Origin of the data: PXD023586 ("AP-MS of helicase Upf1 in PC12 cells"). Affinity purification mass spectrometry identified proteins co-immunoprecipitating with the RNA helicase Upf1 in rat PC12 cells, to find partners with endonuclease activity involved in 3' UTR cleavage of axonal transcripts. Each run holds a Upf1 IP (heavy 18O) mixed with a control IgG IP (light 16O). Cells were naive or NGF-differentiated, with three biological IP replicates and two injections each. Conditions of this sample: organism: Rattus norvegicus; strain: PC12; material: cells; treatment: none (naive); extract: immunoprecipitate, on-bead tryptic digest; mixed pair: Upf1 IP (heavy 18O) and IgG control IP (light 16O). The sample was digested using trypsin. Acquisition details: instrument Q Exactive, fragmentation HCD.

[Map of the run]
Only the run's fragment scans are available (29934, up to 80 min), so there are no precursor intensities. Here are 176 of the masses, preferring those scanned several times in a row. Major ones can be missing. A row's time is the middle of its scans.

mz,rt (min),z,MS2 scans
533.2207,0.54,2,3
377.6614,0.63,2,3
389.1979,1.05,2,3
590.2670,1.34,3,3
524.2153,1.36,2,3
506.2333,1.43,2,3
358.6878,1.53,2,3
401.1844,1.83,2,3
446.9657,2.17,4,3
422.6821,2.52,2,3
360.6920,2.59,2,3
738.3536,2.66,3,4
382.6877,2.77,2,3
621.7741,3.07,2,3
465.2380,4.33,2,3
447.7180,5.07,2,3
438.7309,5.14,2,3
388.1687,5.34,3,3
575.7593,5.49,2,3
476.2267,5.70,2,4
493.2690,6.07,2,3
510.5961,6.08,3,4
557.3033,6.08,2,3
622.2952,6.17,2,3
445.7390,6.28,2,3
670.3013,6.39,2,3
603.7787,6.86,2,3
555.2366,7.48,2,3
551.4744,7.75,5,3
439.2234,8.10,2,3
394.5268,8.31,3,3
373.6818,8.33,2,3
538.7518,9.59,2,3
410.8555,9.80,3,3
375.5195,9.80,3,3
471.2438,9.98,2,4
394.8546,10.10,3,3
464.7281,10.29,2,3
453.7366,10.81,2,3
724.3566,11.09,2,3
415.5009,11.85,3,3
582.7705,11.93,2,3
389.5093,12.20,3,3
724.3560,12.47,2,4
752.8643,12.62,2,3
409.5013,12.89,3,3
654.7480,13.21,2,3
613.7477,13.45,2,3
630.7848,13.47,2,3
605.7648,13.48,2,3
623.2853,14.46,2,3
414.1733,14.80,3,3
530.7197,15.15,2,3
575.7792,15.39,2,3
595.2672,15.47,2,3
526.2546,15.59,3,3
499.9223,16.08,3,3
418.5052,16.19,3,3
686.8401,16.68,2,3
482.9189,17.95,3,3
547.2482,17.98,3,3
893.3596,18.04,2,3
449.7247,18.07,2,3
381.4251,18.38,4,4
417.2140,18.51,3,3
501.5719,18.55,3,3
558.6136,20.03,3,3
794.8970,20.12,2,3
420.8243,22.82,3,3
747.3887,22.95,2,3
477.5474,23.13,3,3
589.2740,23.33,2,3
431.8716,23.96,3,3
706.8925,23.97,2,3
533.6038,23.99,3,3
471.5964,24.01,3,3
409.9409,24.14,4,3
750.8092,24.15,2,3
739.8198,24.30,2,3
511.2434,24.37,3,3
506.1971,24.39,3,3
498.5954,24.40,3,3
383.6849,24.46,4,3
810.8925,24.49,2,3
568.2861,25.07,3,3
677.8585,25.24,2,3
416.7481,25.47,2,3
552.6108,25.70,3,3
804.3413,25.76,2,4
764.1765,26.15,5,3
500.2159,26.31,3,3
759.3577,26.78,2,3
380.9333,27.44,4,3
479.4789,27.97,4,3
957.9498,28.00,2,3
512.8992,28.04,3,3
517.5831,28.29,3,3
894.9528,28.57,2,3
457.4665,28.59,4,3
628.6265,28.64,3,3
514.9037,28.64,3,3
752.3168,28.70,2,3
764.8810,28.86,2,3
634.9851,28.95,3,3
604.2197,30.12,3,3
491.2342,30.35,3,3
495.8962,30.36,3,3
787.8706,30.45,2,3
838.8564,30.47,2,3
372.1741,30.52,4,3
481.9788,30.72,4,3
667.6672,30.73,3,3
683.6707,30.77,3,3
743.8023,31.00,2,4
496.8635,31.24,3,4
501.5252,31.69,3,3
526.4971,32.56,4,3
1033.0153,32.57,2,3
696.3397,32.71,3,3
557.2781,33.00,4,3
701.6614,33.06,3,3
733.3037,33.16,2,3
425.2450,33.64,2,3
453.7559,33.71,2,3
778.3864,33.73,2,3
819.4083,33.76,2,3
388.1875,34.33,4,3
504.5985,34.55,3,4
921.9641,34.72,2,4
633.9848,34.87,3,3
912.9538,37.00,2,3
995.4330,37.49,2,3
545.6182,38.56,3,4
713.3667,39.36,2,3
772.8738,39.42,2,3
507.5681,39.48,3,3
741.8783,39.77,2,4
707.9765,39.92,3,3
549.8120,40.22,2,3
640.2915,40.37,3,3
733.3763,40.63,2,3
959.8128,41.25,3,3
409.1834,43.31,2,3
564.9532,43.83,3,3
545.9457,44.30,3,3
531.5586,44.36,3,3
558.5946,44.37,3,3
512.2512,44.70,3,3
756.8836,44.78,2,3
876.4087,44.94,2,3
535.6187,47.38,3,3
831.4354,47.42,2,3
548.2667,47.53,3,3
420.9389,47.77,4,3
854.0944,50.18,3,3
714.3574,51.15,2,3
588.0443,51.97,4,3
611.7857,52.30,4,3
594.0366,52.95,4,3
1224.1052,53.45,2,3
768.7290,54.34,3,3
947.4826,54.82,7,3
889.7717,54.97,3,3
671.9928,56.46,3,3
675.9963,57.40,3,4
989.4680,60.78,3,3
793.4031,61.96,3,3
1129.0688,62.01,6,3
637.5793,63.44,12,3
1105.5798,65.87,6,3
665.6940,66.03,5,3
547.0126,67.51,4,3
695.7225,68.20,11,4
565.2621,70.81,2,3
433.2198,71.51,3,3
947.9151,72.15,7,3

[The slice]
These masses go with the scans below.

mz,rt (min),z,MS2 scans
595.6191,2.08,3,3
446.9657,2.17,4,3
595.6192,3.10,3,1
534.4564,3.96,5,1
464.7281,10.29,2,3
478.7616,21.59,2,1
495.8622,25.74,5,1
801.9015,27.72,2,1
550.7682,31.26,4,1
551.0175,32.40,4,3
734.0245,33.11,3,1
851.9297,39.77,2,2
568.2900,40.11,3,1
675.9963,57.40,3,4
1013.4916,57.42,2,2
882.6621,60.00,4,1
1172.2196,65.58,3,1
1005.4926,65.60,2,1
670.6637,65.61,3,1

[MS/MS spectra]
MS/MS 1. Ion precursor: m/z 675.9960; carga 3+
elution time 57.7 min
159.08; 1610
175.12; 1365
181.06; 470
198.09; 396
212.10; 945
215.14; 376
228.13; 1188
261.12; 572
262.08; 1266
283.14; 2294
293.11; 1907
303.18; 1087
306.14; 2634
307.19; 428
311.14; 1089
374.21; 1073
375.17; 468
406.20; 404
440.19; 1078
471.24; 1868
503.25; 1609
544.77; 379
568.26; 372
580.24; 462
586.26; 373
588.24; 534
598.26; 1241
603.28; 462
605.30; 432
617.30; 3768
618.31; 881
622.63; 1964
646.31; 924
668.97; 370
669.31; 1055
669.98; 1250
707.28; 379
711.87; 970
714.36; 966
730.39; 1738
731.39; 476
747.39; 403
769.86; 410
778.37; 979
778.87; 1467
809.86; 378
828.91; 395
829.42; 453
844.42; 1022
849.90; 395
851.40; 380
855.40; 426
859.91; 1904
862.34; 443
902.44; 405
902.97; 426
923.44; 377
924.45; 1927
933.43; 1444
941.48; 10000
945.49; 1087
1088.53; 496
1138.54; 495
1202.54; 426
Assigned peaks: 175.12: y1, 303.18: y2, 374.21: y3, 503.25: y4, 617.30: y5, 730.39: y6, 844.42: y7, 941.48: y8, 471.24: y8++, 1088.53: y9, 544.77: y9++, 1202.54: y10, 159.08: b2, 306.14: b3, 598.26: b5, 924.45: y8-NH3, 580.24: b5-H2O, 212.10: int(PN), 228.13: int(LN), 262.08: int(NM[Oxidation]), 283.14: int(FY-CO), 293.11: int(YE), 311.14: int(FY), 375.17: int(LNM[Oxidation]), 406.20: int(YEI)
Potential peptides:
1. SAFYEILNM[Oxidation]PNLNEAQR 99%

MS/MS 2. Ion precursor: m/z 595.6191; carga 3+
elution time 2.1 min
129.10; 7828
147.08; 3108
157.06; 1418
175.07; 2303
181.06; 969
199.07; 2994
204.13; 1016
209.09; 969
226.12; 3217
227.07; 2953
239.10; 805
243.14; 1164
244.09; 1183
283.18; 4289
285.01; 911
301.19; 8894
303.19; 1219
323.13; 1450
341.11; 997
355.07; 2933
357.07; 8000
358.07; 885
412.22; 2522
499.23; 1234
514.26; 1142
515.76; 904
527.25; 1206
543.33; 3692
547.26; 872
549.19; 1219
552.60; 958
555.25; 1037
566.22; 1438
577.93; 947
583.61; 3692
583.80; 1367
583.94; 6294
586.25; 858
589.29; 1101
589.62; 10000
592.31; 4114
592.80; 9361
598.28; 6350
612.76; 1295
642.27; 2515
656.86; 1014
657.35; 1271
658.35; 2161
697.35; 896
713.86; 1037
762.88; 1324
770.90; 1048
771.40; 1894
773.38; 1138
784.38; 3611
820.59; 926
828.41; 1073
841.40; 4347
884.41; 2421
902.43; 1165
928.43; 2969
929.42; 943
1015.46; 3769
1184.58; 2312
Assigned peaks: 204.13: y2, 301.19: y3, 543.33: y5, 658.35: y6, 773.38: y7, 902.43: y8, 515.76: y9++, 1184.58: y11, 592.80: y11++, 656.86: y12++, 713.86: y13++, 770.90: y14++, 828.41: y15++, 552.60: y15+++, 129.10: y1-H2O, 283.18: y3-H2O, 884.41: y8-H2O, 583.80: y11-H2O++, 227.07: b2-H2O, 341.11: b3-H2O, 555.25: b10-H2O++, 612.76: b11-H2O++, 589.62: precursor-H2O+++, 412.22: int(PGKE), 527.25: int(PGKED), 642.27: int(PGKEDD), 657.35: y12++ M+1, 771.40: y14++ M+1
Potential peptides:
1. EDNNKPGKEDDNKPGK 50%
2. EDNNKPGKEDDKNPGK 35%
More than one peptide fits the precursor and some of the fragments.

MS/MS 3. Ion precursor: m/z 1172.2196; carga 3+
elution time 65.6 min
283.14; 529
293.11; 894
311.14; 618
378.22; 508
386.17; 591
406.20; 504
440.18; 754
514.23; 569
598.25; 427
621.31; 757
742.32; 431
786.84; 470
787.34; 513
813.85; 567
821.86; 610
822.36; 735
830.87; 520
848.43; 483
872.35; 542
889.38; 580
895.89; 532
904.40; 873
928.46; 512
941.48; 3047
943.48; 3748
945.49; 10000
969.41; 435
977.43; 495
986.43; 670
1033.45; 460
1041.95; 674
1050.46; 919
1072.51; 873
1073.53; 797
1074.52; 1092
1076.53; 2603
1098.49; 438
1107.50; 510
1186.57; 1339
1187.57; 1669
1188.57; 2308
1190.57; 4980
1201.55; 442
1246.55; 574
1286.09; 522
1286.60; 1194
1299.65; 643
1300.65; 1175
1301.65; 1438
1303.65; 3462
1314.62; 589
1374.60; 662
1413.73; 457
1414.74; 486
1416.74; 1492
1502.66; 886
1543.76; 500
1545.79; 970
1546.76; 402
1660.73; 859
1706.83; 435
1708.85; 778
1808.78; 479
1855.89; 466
Assigned peaks: 941.48: y8, 1186.57: y10, 1299.65: y11, 386.17: b4, 514.23: b5, 742.32: b7, 889.38: b8, 1246.55: b11, 1374.60: b12, 1502.66: b13, 1660.73: b15, 830.87: b15++, 904.40: b16++, 1050.46: b18++, 1286.09: b22++, 872.35: b8-NH3, 786.84: b14-NH3++, 821.86: b15-H2O++, 822.36: b15-NH3++, 895.89: b16-NH3++, 977.43: b17-NH3++, 1041.95: b18-NH3++, 1098.49: b19-NH3++, 406.20: int(YEI), 440.18: int(FYE), 787.34: b14-NH3++ M+1, 1187.57: y10 M+1, 1188.57: y10 M+2, 1286.60: b22++ M+1, 1300.65: y11 M+1, 1301.65: y11 M+2
Potential peptides:
1. ADAQQNNFNKDQQSAFYEILNMPNLNEAQR selected as M+3 90%

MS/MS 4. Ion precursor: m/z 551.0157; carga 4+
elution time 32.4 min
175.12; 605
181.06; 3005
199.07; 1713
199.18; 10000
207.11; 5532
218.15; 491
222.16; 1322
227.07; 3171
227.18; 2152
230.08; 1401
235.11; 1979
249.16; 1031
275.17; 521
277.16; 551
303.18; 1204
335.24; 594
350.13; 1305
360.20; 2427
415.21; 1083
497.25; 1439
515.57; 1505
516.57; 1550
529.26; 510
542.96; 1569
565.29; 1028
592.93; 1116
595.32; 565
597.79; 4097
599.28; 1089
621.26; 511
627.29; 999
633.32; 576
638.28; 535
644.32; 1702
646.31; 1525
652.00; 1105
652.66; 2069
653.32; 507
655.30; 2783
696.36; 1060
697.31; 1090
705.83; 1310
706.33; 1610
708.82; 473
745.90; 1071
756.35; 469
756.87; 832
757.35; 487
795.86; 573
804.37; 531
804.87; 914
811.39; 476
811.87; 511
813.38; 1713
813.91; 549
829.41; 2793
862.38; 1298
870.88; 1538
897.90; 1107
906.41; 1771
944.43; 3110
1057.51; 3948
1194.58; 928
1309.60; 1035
Assigned peaks: 175.12: y1, 303.18: y2, 360.20: y3, 497.25: y4, 644.32: y5, 829.41: y7, 415.21: y7++, 944.43: y8, 1057.51: y9, 529.26: y9++, 1194.58: y10, 597.79: y10++, 1309.60: y11, 655.30: y11++, 705.83: y12++, 756.35: y13++, 870.88: y15++, 906.41: y16++, 227.18: b2, 627.29: y5-NH3, 697.31: y12-NH3++, 804.37: y14-H2O++, 862.38: y15-NH3++, 897.90: y16-NH3++, 706.33: b13-H2O++, 199.18: a2, 207.11: int(YA-CO), 230.08: int(DN), 235.11: int(YA), 249.16: int(IY-CO), 277.16: int(IY), 350.13: int(YAD), 804.87: y14-H2O++ M+1
Potential peptides:
1. IIYADNTTN[Deamidated]HLDGQFHGQR 99%

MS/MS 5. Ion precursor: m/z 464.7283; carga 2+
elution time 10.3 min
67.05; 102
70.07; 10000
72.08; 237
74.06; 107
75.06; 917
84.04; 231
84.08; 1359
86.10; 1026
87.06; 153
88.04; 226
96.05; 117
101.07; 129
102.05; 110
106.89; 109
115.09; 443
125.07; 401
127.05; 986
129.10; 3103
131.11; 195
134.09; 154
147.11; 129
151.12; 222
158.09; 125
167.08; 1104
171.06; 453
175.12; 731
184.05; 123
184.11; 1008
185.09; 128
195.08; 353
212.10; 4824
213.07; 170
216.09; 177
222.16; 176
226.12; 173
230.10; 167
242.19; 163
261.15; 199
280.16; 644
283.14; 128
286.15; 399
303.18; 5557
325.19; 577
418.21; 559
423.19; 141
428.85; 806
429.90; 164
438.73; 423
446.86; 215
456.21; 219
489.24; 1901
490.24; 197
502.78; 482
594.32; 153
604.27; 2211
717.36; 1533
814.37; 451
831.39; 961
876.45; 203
Assigned peaks: 175.12: y1, 303.18: y2, 418.21: y3, 489.24: y4, 604.27: y5, 717.36: y6, 831.39: y7, 212.10: b2, 325.19: b3, 158.09: y1-NH3, 286.15: y2-NH3, 814.37: y7-NH3, 195.08: b2-NH3, 423.19: b4-NH3, 184.11: a2, 456.21: precursor-NH3++, 70.07: immonium P, 84.04: immonium Q-NH3, 86.10: immonium L/I, 87.06: immonium N, 88.04: immonium D, 101.07: immonium Q
Potential peptides:
1. PNLN[Deamidated]ADQR 99%

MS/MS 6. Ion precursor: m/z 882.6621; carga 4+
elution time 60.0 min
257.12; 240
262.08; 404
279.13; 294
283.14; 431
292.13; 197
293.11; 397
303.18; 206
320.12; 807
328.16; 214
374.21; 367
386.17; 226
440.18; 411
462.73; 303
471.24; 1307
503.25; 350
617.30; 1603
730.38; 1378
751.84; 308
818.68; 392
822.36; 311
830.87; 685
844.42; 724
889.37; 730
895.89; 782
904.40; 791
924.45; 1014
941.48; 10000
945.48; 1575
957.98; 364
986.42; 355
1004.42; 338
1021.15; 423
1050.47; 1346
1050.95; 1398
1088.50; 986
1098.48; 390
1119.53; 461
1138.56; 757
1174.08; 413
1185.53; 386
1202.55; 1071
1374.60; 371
Relative to scan 1, this peptide measures about 1501.65 Da heavier. Shared peaks include that scan's y3, y4, y5, y6, y7, y8, y8++ and y10.
Assigned peaks: 303.18: y2, 374.21: y3, 503.25: y4, 617.30: y5, 730.38: y6, 844.42: y7, 941.48: y8, 471.24: y8++, 1088.50: y9, 1202.55: y10, 386.17: b4, 889.37: b8, 1374.60: b12, 751.84: b13++, 830.87: b15++, 904.40: b16++, 1050.47: b18++, 924.45: y8-NH3, 462.73: y8-NH3++, 1138.56: y10-CH4SO, 1185.53: y10-NH3, 822.36: b15-NH3++, 895.89: b16-NH3++, 1098.48: b19-NH3++, 257.12: int(QQ), 262.08: int(NM[Oxidation]), 293.11: int(YE), 440.18: int(FYE)
Potential peptides:
1. ADAQQNNFNKDQQSAFYEILNM[Oxidation]PNLNEAQR 99%

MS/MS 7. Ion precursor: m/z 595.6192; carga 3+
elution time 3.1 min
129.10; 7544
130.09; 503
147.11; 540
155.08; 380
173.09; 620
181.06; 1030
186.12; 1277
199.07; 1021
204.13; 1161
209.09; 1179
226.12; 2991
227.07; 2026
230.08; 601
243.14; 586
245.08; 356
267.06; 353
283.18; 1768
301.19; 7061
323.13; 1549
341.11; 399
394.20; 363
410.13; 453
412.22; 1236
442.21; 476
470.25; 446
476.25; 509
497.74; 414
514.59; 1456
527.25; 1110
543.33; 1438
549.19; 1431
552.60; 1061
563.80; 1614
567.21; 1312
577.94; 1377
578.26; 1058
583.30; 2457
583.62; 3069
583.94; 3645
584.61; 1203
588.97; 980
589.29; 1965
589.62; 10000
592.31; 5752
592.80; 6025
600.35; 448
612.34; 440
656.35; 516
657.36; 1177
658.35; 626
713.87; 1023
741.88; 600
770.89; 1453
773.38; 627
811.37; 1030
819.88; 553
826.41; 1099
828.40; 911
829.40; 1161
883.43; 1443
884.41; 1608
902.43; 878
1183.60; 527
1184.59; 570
Assigned peaks: 147.11: y1, 204.13: y2, 301.19: y3, 543.33: y5, 658.35: y6, 773.38: y7, 902.43: y8, 1184.59: y11, 592.80: y11++, 713.87: y13++, 770.89: y14++, 828.40: y15++, 552.60: y15+++, 245.08: b2, 883.43: b8, 442.21: b8++, 819.88: b15++, 129.10: y1-H2O, 130.09: y1-NH3, 186.12: y2-H2O, 283.18: y3-H2O, 884.41: y8-H2O, 227.07: b2-H2O, 341.11: b3-H2O, 497.74: b9-H2O++, 811.37: b15-NH3++, 589.62: precursor-H2O+++, 155.08: int(PG), 230.08: int(DN), 243.14: int(NK), 412.22: int(PGKE), 527.25: int(PGKED)
Potential peptides:
1. EDNNKPGKEDDNKPGK 50%
2. EDNNKPGKEDDKNPGK 35%
More than one peptide fits the precursor and some of the fragments.

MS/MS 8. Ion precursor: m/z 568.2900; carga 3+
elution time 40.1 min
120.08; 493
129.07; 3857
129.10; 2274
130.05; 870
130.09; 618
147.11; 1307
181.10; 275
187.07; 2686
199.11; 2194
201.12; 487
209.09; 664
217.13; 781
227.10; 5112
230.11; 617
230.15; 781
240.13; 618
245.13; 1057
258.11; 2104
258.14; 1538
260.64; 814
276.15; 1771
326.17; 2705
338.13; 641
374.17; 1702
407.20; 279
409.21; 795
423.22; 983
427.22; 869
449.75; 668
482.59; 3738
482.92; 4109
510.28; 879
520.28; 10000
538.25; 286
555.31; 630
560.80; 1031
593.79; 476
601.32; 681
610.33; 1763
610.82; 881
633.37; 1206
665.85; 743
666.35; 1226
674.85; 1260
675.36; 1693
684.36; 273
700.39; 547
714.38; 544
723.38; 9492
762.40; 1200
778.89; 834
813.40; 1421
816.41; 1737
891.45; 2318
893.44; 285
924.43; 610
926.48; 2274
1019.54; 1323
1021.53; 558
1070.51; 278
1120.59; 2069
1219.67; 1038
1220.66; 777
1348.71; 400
Assigned peaks: 147.11: y1, 276.15: y2, 423.22: y3, 520.28: y4, 260.64: y4++, 633.37: y5, 762.40: y6, 891.45: y7, 1019.54: y8, 510.28: y8++, 1120.59: y9, 560.80: y9++, 610.33: y10++, 1348.71: y11, 674.85: y11++, 723.38: y12++, 482.59: y12+++, 816.41: y14++, 129.07: b2, 258.11: b3, 1070.51: b10, 129.10: y1-H2O, 130.09: y1-NH3, 258.14: y2-H2O, 665.85: y11-H2O++, 714.38: y12-H2O++, 924.43: b9-NH3, 230.11: a3, 187.07: int(GE), 199.11: int(EP-CO), 201.12: int(VT), 209.09: int(EP-H2O), 217.13: int(PF-CO), 227.10: int(EP), 230.15: int(TK), 245.13: int(PF), 326.17: int(PEV), 374.17: int(PFE), 427.22: int(PEVT), 555.31: int(PEVTK), 684.36: int(PEVTKE), 120.08: immonium F, 482.92: y12+++ M+1, 675.36: y11++ M+1
Potential peptides:
1. AGEPEVTKEEIPFEK 99%

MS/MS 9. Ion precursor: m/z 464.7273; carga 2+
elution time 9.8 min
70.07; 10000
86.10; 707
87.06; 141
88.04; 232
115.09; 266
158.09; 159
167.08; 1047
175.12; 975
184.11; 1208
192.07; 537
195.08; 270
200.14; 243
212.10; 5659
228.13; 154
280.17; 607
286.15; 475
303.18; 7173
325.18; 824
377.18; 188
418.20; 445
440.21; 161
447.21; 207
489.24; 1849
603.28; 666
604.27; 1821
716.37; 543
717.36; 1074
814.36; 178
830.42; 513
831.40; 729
Same precursor as scan 5. Recurring here: scan 5's b3, y1, y2, y3, y4, y5, y6 and y7.
Assigned peaks: 175.12: y1, 303.18: y2, 418.20: y3, 489.24: y4, 604.27: y5, 717.36: y6, 831.40: y7, 212.10: b2, 325.18: b3, 440.21: b4, 158.09: y1-NH3, 286.15: y2-NH3, 814.36: y7-NH3, 195.08: b2-NH3, 184.11: a2, 200.14: int(NL-CO), 228.13: int(NL), 70.07: immonium P, 86.10: immonium L/I, 87.06: immonium N, 88.04: immonium D
Potential peptides:
1. PNLN[Deamidated]ADQR 99%

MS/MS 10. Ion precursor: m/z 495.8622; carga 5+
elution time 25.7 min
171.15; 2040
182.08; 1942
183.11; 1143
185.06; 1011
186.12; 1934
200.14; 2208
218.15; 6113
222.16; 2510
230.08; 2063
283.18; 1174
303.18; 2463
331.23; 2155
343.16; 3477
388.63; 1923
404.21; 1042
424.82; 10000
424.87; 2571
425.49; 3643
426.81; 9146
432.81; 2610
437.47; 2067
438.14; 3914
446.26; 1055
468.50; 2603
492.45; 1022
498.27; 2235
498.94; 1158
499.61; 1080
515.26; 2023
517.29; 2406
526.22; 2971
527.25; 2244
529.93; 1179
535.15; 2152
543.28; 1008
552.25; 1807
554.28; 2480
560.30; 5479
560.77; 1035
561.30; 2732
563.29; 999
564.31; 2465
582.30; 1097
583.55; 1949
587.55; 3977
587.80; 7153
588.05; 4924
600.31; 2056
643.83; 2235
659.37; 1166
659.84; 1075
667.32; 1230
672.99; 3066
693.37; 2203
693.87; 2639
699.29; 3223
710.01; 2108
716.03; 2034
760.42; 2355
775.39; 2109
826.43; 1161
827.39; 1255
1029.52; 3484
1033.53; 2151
Assigned peaks: 218.15: y2, 331.23: y3, 446.26: y4, 560.30: y5, 659.37: y6, 760.42: y7, 1029.52: y10, 515.26: y10++, 498.27: y14+++, 283.18: b3, 827.39: b8, 560.77: b11++, 659.84: b13++, 200.14: y2-H2O, 543.28: y5-NH3, 552.25: b11-NH3++, 492.45: precursor-NH3^5, 230.08: int(GN[Deamidated]G), 343.16: int(NDI), 527.25: int(PGKED)
Potential peptides:
1. KPGKEDGN[Deamidated]GVHVVKPGDTVNDIAK 90%

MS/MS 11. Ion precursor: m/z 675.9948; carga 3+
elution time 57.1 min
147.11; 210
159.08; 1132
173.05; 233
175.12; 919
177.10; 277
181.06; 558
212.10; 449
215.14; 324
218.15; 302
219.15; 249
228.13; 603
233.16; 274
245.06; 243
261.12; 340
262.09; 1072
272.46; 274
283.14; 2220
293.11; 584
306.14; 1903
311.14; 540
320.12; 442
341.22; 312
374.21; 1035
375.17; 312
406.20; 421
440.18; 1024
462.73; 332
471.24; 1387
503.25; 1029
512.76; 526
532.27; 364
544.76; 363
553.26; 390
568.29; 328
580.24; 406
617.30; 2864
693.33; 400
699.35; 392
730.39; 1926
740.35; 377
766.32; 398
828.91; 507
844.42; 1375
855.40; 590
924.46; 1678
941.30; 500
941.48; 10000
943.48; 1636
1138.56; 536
Same precursor as scan 1. Shared peaks include scan 1's y3, y4, y5, y6, y7, y8, y8++ and y9++.
Assigned peaks: 175.12: y1, 374.21: y3, 503.25: y4, 617.30: y5, 730.39: y6, 844.42: y7, 941.48: y8, 471.24: y8++, 544.76: y9++, 159.08: b2, 306.14: b3, 924.46: y8-NH3, 462.73: y8-NH3++, 512.76: y9-CH4SO++, 1138.56: y10-CH4SO, 580.24: b5-H2O, 693.33: b6-H2O, 212.10: int(PN), 228.13: int(LN), 262.09: int(NM[Oxidation]), 283.14: int(FY-CO), 293.11: int(YE), 311.14: int(FY), 341.22: int(ILN), 375.17: int(LNM[Oxidation]), 406.20: int(YEI), 440.18: int(FYE)
Potential peptides:
1. SAFYEILNM[Oxidation]PNLNEAQR 99%

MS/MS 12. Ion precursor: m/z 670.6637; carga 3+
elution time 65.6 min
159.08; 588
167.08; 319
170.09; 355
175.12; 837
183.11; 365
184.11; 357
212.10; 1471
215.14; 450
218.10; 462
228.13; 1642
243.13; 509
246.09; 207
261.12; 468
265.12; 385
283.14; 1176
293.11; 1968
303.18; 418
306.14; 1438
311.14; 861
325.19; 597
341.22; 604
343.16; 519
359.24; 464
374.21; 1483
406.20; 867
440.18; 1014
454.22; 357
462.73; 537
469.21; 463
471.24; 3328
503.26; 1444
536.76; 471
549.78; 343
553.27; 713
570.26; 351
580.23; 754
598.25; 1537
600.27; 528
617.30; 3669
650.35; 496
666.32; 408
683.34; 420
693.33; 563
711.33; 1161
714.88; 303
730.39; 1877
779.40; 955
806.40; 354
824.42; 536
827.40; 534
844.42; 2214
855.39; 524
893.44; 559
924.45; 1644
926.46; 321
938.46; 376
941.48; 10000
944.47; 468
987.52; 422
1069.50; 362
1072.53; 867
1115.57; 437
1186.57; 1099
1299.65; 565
Relative to scan 11, this peptide measures about 15.99 Da lighter. Recurring here: that scan's y1, y3, y4, y5, y6, y7, y8 and y8++. Shifted by that mass, divided by the ion's charge: that scan's y9++ to 536.76.
Assigned peaks: 175.12: y1, 303.18: y2, 374.21: y3, 503.26: y4, 617.30: y5, 730.39: y6, 844.42: y7, 941.48: y8, 471.24: y8++, 1072.53: y9, 536.76: y9++, 1186.57: y10, 1299.65: y11, 926.46: y15++, 159.08: b2, 306.14: b3, 469.21: b4, 598.25: b5, 711.33: b6, 824.42: b7, 938.46: b8, 1069.50: b9, 600.27: y5-NH3, 827.40: y7-NH3, 924.45: y8-NH3, 462.73: y8-NH3++, 580.23: b5-H2O, 693.33: b6-H2O, 806.40: b7-H2O, 570.26: a5, 683.34: a6, 184.11: int(PN-CO), 212.10: int(PN), 215.14: int(EI-CO), 218.10: int(NM-CO), 228.13: int(LN), 243.13: int(EI), 246.09: int(NM), 265.12: int(YE-CO), 283.14: int(FY-CO), 293.11: int(YE), 311.14: int(FY), 325.19: int(PNL), 341.22: int(ILN), 406.20: int(YEI), 440.18: int(FYE), 553.27: int(FYEI)
Potential peptides:
1. SAFYEILNMPNLNEAQR 99%

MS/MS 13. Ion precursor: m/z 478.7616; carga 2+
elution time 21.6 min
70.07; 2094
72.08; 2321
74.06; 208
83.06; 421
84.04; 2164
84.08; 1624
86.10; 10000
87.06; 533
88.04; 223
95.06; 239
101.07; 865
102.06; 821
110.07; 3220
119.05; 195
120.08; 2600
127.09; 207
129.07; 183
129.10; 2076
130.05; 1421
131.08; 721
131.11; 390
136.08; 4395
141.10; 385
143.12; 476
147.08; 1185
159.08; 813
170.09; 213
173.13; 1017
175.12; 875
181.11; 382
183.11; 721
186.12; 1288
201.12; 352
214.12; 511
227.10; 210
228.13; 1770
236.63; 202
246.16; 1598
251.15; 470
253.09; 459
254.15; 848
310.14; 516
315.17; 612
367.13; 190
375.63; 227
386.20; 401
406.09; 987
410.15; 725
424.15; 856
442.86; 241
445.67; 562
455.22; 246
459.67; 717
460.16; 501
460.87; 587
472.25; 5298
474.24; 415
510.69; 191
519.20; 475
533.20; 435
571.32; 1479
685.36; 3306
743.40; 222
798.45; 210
Assigned peaks: 175.12: y1, 246.16: y2, 472.25: y4, 236.63: y4++, 571.32: y5, 685.36: y6, 798.45: y7, 159.08: b2, 386.20: b4, 455.22: y4-NH3, 254.15: b3-H2O, 131.08: a2, 173.13: int(SI-CO), 183.11: int(SI-H2O), 186.12: int(NV-CO), 201.12: int(SI), 214.12: int(NV), 227.10: int(PE), 228.13: int(IN), 315.17: int(SIN), 70.07: immonium P, 72.08: immonium V, 84.04: immonium E-H2O, 86.10: immonium L/I, 87.06: immonium N, 102.06: immonium E
Potential peptides:
1. ASINVPEAR 99%

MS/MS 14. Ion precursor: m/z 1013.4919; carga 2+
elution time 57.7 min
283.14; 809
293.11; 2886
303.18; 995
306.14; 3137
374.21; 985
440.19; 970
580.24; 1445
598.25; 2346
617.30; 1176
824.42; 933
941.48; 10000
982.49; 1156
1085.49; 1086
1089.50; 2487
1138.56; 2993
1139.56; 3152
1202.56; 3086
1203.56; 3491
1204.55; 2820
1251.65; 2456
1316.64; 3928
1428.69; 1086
The same neutral mass as scan 1, in a different charge state and at about the same time. Shared peaks include scan 1's b3, b5, y2, y3, y5, y8 and y10.
Assigned peaks: 303.18: y2, 374.21: y3, 617.30: y5, 941.48: y8, 1202.56: y10, 306.14: b3, 598.25: b5, 824.42: b7, 1085.49: b9, 1138.56: y10-CH4SO, 1251.65: y11-CH4SO, 580.24: b5-H2O, 293.11: int(YE), 1139.56: y10-CH4SO M+1, 1203.56: y10 M+1
Potential peptides:
1. SAFYEILNM[Oxidation]PNLNEAQR 90%

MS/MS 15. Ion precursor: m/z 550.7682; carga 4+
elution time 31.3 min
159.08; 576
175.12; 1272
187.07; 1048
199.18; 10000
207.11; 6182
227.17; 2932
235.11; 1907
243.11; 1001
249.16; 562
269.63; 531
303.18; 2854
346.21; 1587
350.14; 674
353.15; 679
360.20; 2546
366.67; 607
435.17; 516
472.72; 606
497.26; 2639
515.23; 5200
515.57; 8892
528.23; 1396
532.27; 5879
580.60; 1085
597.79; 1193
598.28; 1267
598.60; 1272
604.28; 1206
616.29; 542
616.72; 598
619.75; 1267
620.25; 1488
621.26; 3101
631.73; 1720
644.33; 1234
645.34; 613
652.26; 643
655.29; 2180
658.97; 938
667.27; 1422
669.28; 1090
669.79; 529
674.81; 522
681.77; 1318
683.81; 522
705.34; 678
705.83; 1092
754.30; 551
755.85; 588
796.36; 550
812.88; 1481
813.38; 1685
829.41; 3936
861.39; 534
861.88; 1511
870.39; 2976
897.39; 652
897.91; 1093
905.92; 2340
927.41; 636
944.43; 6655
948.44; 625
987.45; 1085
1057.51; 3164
Compared with scan 4, this peptide measures about 0.99 Da lighter. Shared peaks include scan 4's y2, y3, y4, y5, y7, y8, y9 and y10++. Moved by the same mass, divided by the ion's charge: scan 4's y12++ to 705.34, y13++ to 755.85, y15++ to 870.39, y16++ to 905.92.
Assigned peaks: 175.12: y1, 303.18: y2, 360.20: y3, 497.26: y4, 644.33: y5, 829.41: y7, 944.43: y8, 472.72: y8++, 1057.51: y9, 597.79: y10++, 705.34: y12++, 755.85: y13++, 812.88: y14++, 870.39: y15++, 580.60: y15+++, 905.92: y16++, 604.28: y16+++, 987.45: y17++, 227.17: b2, 927.41: y8-NH3, 861.39: y15-H2O++, 861.88: y15-NH3++, 897.39: y16-NH3++, 705.83: b13-H2O++, 199.18: a2, 159.08: int(AD-CO), 187.07: int(AD), 207.11: int(YA-CO), 235.11: int(YA), 350.14: int(YAD), 353.15: int(TNH), 813.38: y14++ M+1
Potential peptides:
1. IIYADNTTNHLDGQFHGQR 99%

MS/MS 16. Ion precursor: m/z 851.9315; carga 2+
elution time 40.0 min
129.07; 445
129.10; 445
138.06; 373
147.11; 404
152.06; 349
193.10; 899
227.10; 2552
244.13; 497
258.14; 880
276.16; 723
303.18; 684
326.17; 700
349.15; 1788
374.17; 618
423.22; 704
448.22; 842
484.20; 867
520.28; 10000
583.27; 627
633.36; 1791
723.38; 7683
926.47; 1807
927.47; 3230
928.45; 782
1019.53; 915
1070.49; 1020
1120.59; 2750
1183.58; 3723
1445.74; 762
The same neutral mass as scan 8, in a different charge state and at about the same time. Recurring here: that scan's y1, y2, y3, y4, y5, y8, y9 and y12++.
Assigned peaks: 147.11: y1, 276.16: y2, 423.22: y3, 520.28: y4, 633.36: y5, 1019.53: y8, 1120.59: y9, 1445.74: y12, 723.38: y12++, 129.07: b2, 484.20: b5, 583.27: b6, 1070.49: b10, 1183.58: b11, 129.10: y1-H2O, 258.14: y2-H2O, 227.10: int(EP), 326.17: int(PEV), 374.17: int(PFE)
Potential peptides:
1. AGEPEVTKEEIPFEK 99%

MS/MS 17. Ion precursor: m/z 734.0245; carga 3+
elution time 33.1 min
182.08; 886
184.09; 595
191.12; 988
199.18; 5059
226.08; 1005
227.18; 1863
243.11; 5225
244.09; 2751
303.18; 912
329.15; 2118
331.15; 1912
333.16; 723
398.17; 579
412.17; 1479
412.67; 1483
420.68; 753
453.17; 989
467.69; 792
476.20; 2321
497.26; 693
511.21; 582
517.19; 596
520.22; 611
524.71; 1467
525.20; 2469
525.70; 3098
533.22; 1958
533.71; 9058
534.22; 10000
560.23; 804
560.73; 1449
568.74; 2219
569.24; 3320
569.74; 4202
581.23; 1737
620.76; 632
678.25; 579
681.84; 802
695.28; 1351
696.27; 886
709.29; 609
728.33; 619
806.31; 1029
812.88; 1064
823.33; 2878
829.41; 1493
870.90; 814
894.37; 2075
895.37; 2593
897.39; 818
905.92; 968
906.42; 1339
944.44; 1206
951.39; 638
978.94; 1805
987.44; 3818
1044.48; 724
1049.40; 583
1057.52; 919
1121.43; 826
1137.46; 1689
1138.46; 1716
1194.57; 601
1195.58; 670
Same neutral mass as scan 15, at another charge, but 2 min later. Shared peaks include scan 15's y2, y4, y7, y8, y9, y14++, y16++ and y17++.
Assigned peaks: 303.18: y2, 497.26: y4, 829.41: y7, 944.44: y8, 1057.52: y9, 1194.57: y10, 812.88: y14++, 905.92: y16++, 987.44: y17++, 227.18: b2, 897.39: y16-NH3++, 978.94: y17-NH3++, 199.18: a2, 728.33: precursor-NH3+++, 906.42: y16++ M+1, 1195.58: y10 M+1
Potential peptides:
1. IIYADNTTNHLDGQFHGQR 99%

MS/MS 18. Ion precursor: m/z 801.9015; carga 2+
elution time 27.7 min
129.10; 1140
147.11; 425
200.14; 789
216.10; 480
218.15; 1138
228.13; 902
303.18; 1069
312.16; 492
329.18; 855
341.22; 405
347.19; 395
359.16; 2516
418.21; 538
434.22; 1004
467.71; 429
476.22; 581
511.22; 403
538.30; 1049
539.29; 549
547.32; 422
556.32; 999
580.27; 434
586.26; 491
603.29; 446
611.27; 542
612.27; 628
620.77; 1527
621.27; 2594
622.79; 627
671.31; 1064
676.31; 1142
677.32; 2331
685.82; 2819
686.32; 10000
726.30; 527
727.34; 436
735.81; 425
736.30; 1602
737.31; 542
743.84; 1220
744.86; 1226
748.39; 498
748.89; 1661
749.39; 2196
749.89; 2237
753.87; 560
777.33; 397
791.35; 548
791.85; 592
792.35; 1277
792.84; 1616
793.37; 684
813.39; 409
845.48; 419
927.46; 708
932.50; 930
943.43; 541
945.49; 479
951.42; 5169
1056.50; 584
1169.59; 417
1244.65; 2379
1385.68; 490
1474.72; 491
Assigned peaks: 147.11: y1, 218.15: y2, 347.19: y3, 434.22: y4, 547.32: y5, 845.48: y8, 932.50: y9, 1244.65: y12, 1474.72: y14, 359.16: b3, 671.31: b6, 1056.50: b10, 1169.59: b11, 1385.68: b13, 129.10: y1-H2O, 200.14: y2-H2O, 329.18: y3-H2O
Potential peptides:
1. KDDPSQSANLLSEAK 99%

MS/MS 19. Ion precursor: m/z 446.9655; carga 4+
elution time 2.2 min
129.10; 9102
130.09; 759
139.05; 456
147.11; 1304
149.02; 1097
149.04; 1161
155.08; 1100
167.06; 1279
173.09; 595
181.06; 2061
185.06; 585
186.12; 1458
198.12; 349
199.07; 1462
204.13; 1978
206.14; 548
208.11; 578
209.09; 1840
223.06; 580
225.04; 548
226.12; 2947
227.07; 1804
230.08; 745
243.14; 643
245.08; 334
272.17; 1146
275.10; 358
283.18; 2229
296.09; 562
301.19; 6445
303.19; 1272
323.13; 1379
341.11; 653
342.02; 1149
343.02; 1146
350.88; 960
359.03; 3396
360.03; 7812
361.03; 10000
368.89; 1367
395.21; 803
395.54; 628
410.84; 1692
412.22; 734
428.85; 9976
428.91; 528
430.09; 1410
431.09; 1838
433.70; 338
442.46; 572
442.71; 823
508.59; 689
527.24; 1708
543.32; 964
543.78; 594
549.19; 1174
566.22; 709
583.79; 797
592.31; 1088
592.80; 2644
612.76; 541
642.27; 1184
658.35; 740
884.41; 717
Assigned peaks: 147.11: y1, 204.13: y2, 301.19: y3, 543.32: y5, 272.17: y5++, 658.35: y6, 592.80: y11++, 395.54: y11+++, 245.08: b2, 129.10: y1-H2O, 130.09: y1-NH3, 186.12: y2-H2O, 283.18: y3-H2O, 884.41: y8-H2O, 583.79: y11-H2O++, 227.07: b2-H2O, 341.11: b3-H2O, 433.70: b8-NH3++, 612.76: b11-H2O++, 442.46: precursor-H2O++++, 442.71: precursor-NH3++++, 412.22: int(PGKE), 527.24: int(PGKED), 642.27: int(PGKEDD)
Potential peptides:
1. EDNNKPGKEDDNKPGK 45%
2. EDNNKPGKEDDKNPGK 40%
More than one peptide fits the precursor and some of the fragments.

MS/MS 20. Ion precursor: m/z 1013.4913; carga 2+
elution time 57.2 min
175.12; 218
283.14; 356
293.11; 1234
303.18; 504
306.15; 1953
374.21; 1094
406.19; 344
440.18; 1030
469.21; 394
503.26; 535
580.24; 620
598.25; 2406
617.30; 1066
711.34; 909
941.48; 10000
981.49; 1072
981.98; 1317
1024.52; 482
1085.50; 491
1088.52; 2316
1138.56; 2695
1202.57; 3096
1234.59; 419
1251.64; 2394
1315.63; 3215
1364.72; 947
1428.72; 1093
The same precursor as scan 14. The peaks in common include that scan's b3, b5, b9, y2, y3, y5, y8 and y10.
Assigned peaks: 175.12: y1, 303.18: y2, 374.21: y3, 503.26: y4, 617.30: y5, 941.48: y8, 1088.52: y9, 1202.57: y10, 1315.63: y11, 1428.72: y12, 306.15: b3, 469.21: b4, 598.25: b5, 711.34: b6, 1085.50: b9, 1024.52: y9-CH4SO, 1138.56: y10-CH4SO, 1251.64: y11-CH4SO, 580.24: b5-H2O, 981.49: precursor-CH4SO++, 293.11: int(YE), 440.18: int(FYE)
Potential peptides:
1. SAFYEILNM[Oxidation]PNLNEAQR 99%

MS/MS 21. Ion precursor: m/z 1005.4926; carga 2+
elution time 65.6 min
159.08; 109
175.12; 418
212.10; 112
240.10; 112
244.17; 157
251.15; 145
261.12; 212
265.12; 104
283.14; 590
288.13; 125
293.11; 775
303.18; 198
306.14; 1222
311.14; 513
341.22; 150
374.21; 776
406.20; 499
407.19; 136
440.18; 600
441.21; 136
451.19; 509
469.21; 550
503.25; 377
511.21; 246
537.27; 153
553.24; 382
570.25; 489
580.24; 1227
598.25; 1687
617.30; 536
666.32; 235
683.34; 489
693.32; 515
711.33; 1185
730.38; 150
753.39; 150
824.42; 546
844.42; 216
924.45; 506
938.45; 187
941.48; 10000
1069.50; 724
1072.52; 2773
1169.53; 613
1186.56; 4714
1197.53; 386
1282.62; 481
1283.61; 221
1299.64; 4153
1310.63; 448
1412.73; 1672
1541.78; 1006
Same neutral mass as scan 12, at another charge and at about the same time. Shared peaks include that scan's y4, y5, y6, y7, y8, y9, y10 and y11.
Assigned peaks: 175.12: y1, 303.18: y2, 374.21: y3, 503.25: y4, 617.30: y5, 730.38: y6, 844.42: y7, 941.48: y8, 1072.52: y9, 1186.56: y10, 1299.64: y11, 1412.73: y12, 1541.78: y13, 159.08: b2, 306.14: b3, 469.21: b4, 598.25: b5, 711.33: b6, 824.42: b7, 1069.50: b9, 924.45: y8-NH3, 1169.53: y10-NH3, 1282.62: y11-NH3, 288.13: b3-H2O, 451.19: b4-H2O, 580.24: b5-H2O, 693.32: b6-H2O, 441.21: a4, 570.25: a5, 683.34: a6, 212.10: int(PN), 265.12: int(YE-CO), 283.14: int(FY-CO), 293.11: int(YE), 311.14: int(FY), 341.22: int(ILN), 406.20: int(YEI), 440.18: int(FYE)
Potential peptides:
1. SAFYEILNMPNLNEAQR 99%

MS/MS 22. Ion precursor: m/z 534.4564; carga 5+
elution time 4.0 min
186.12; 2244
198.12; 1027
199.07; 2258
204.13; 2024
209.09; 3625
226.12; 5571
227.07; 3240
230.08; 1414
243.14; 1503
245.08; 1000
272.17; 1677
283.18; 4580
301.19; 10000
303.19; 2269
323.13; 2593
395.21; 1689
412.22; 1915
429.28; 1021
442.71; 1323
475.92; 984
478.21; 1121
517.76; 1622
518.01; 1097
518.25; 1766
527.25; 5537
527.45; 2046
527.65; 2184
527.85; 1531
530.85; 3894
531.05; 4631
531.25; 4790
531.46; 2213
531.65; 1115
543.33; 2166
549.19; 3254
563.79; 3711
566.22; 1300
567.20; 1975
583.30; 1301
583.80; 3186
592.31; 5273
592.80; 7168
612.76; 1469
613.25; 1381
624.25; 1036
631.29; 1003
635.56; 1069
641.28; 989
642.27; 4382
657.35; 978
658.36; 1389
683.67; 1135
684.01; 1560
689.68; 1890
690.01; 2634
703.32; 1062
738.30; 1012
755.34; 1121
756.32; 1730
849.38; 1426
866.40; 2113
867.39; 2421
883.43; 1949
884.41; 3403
Assigned peaks: 204.13: y2, 301.19: y3, 429.28: y4, 543.33: y5, 272.17: y5++, 658.36: y6, 592.80: y11++, 689.68: y19+++, 245.08: b2, 756.32: b7, 884.41: b8, 442.71: b8++, 186.12: y2-H2O, 283.18: y3-H2O, 583.80: y11-H2O++, 227.07: b2-H2O, 738.30: b7-H2O, 866.40: b8-H2O, 867.39: b8-NH3, 612.76: b11-H2O++, 613.25: b11-NH3++, 530.85: precursor-H2O^5, 531.05: precursor-NH3^5, 412.22: int(PGKE), 527.25: int(PGKED), 642.27: int(PGKEDN[Deamidated]), 531.25: precursor-NH3^5 M+1, 531.46: precursor-NH3^5 M+2, 531.65: precursor-NH3^5 M+3, 690.01: y19+++ M+1
Potential peptides:
1. EDNN[Deamidated]KPGKEDNNKPGKEDN[Deamidated]NKPGK 15%
2. EDN[Deamidated]NKPGKEDNNKPGKEDN[Deamidated]NKPGK 15%
3. EDNN[Deamidated]KPGKEDNN[Deamidated]KPGKEDNNKPGK 10%
4. EDN[Deamidated]NKPGKEDNN[Deamidated]KPGKEDNNKPGK 10%
Same sequence; the site is what is uncertain.

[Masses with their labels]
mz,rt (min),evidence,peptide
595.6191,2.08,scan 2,EDNNKPGKEDDNKPGK (uncertain)
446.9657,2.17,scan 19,EDNNKPGKEDDNKPGK (only a guess)
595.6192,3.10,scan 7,EDNNKPGKEDDNKPGK (uncertain)
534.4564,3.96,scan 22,EDNN[Deamidated]KPGKEDNNKPGKEDN[Deamidated]NKPGK (only a guess)
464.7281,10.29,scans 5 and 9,PNLN[Deamidated]ADQR
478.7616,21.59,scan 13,ASINVPEAR
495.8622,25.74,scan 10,KPGKEDGN[Deamidated]GVHVVKPGDTVNDIAK
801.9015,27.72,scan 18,KDDPSQSANLLSEAK
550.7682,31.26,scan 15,IIYADNTTNHLDGQFHGQR
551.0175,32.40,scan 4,IIYADNTTN[Deamidated]HLDGQFHGQR
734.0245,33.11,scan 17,IIYADNTTNHLDGQFHGQR
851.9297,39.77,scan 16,AGEPEVTKEEIPFEK
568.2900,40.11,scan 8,AGEPEVTKEEIPFEK
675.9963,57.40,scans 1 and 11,SAFYEILNM[Oxidation]PNLNEAQR
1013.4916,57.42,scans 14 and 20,SAFYEILNM[Oxidation]PNLNEAQR
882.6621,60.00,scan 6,ADAQQNNFNKDQQSAFYEILNM[Oxidation]PNLNEAQR
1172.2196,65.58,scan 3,ADAQQNNFNKDQQSAFYEILNMPNLNEAQR selected as M+3
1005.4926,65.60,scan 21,SAFYEILNMPNLNEAQR
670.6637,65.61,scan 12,SAFYEILNMPNLNEAQR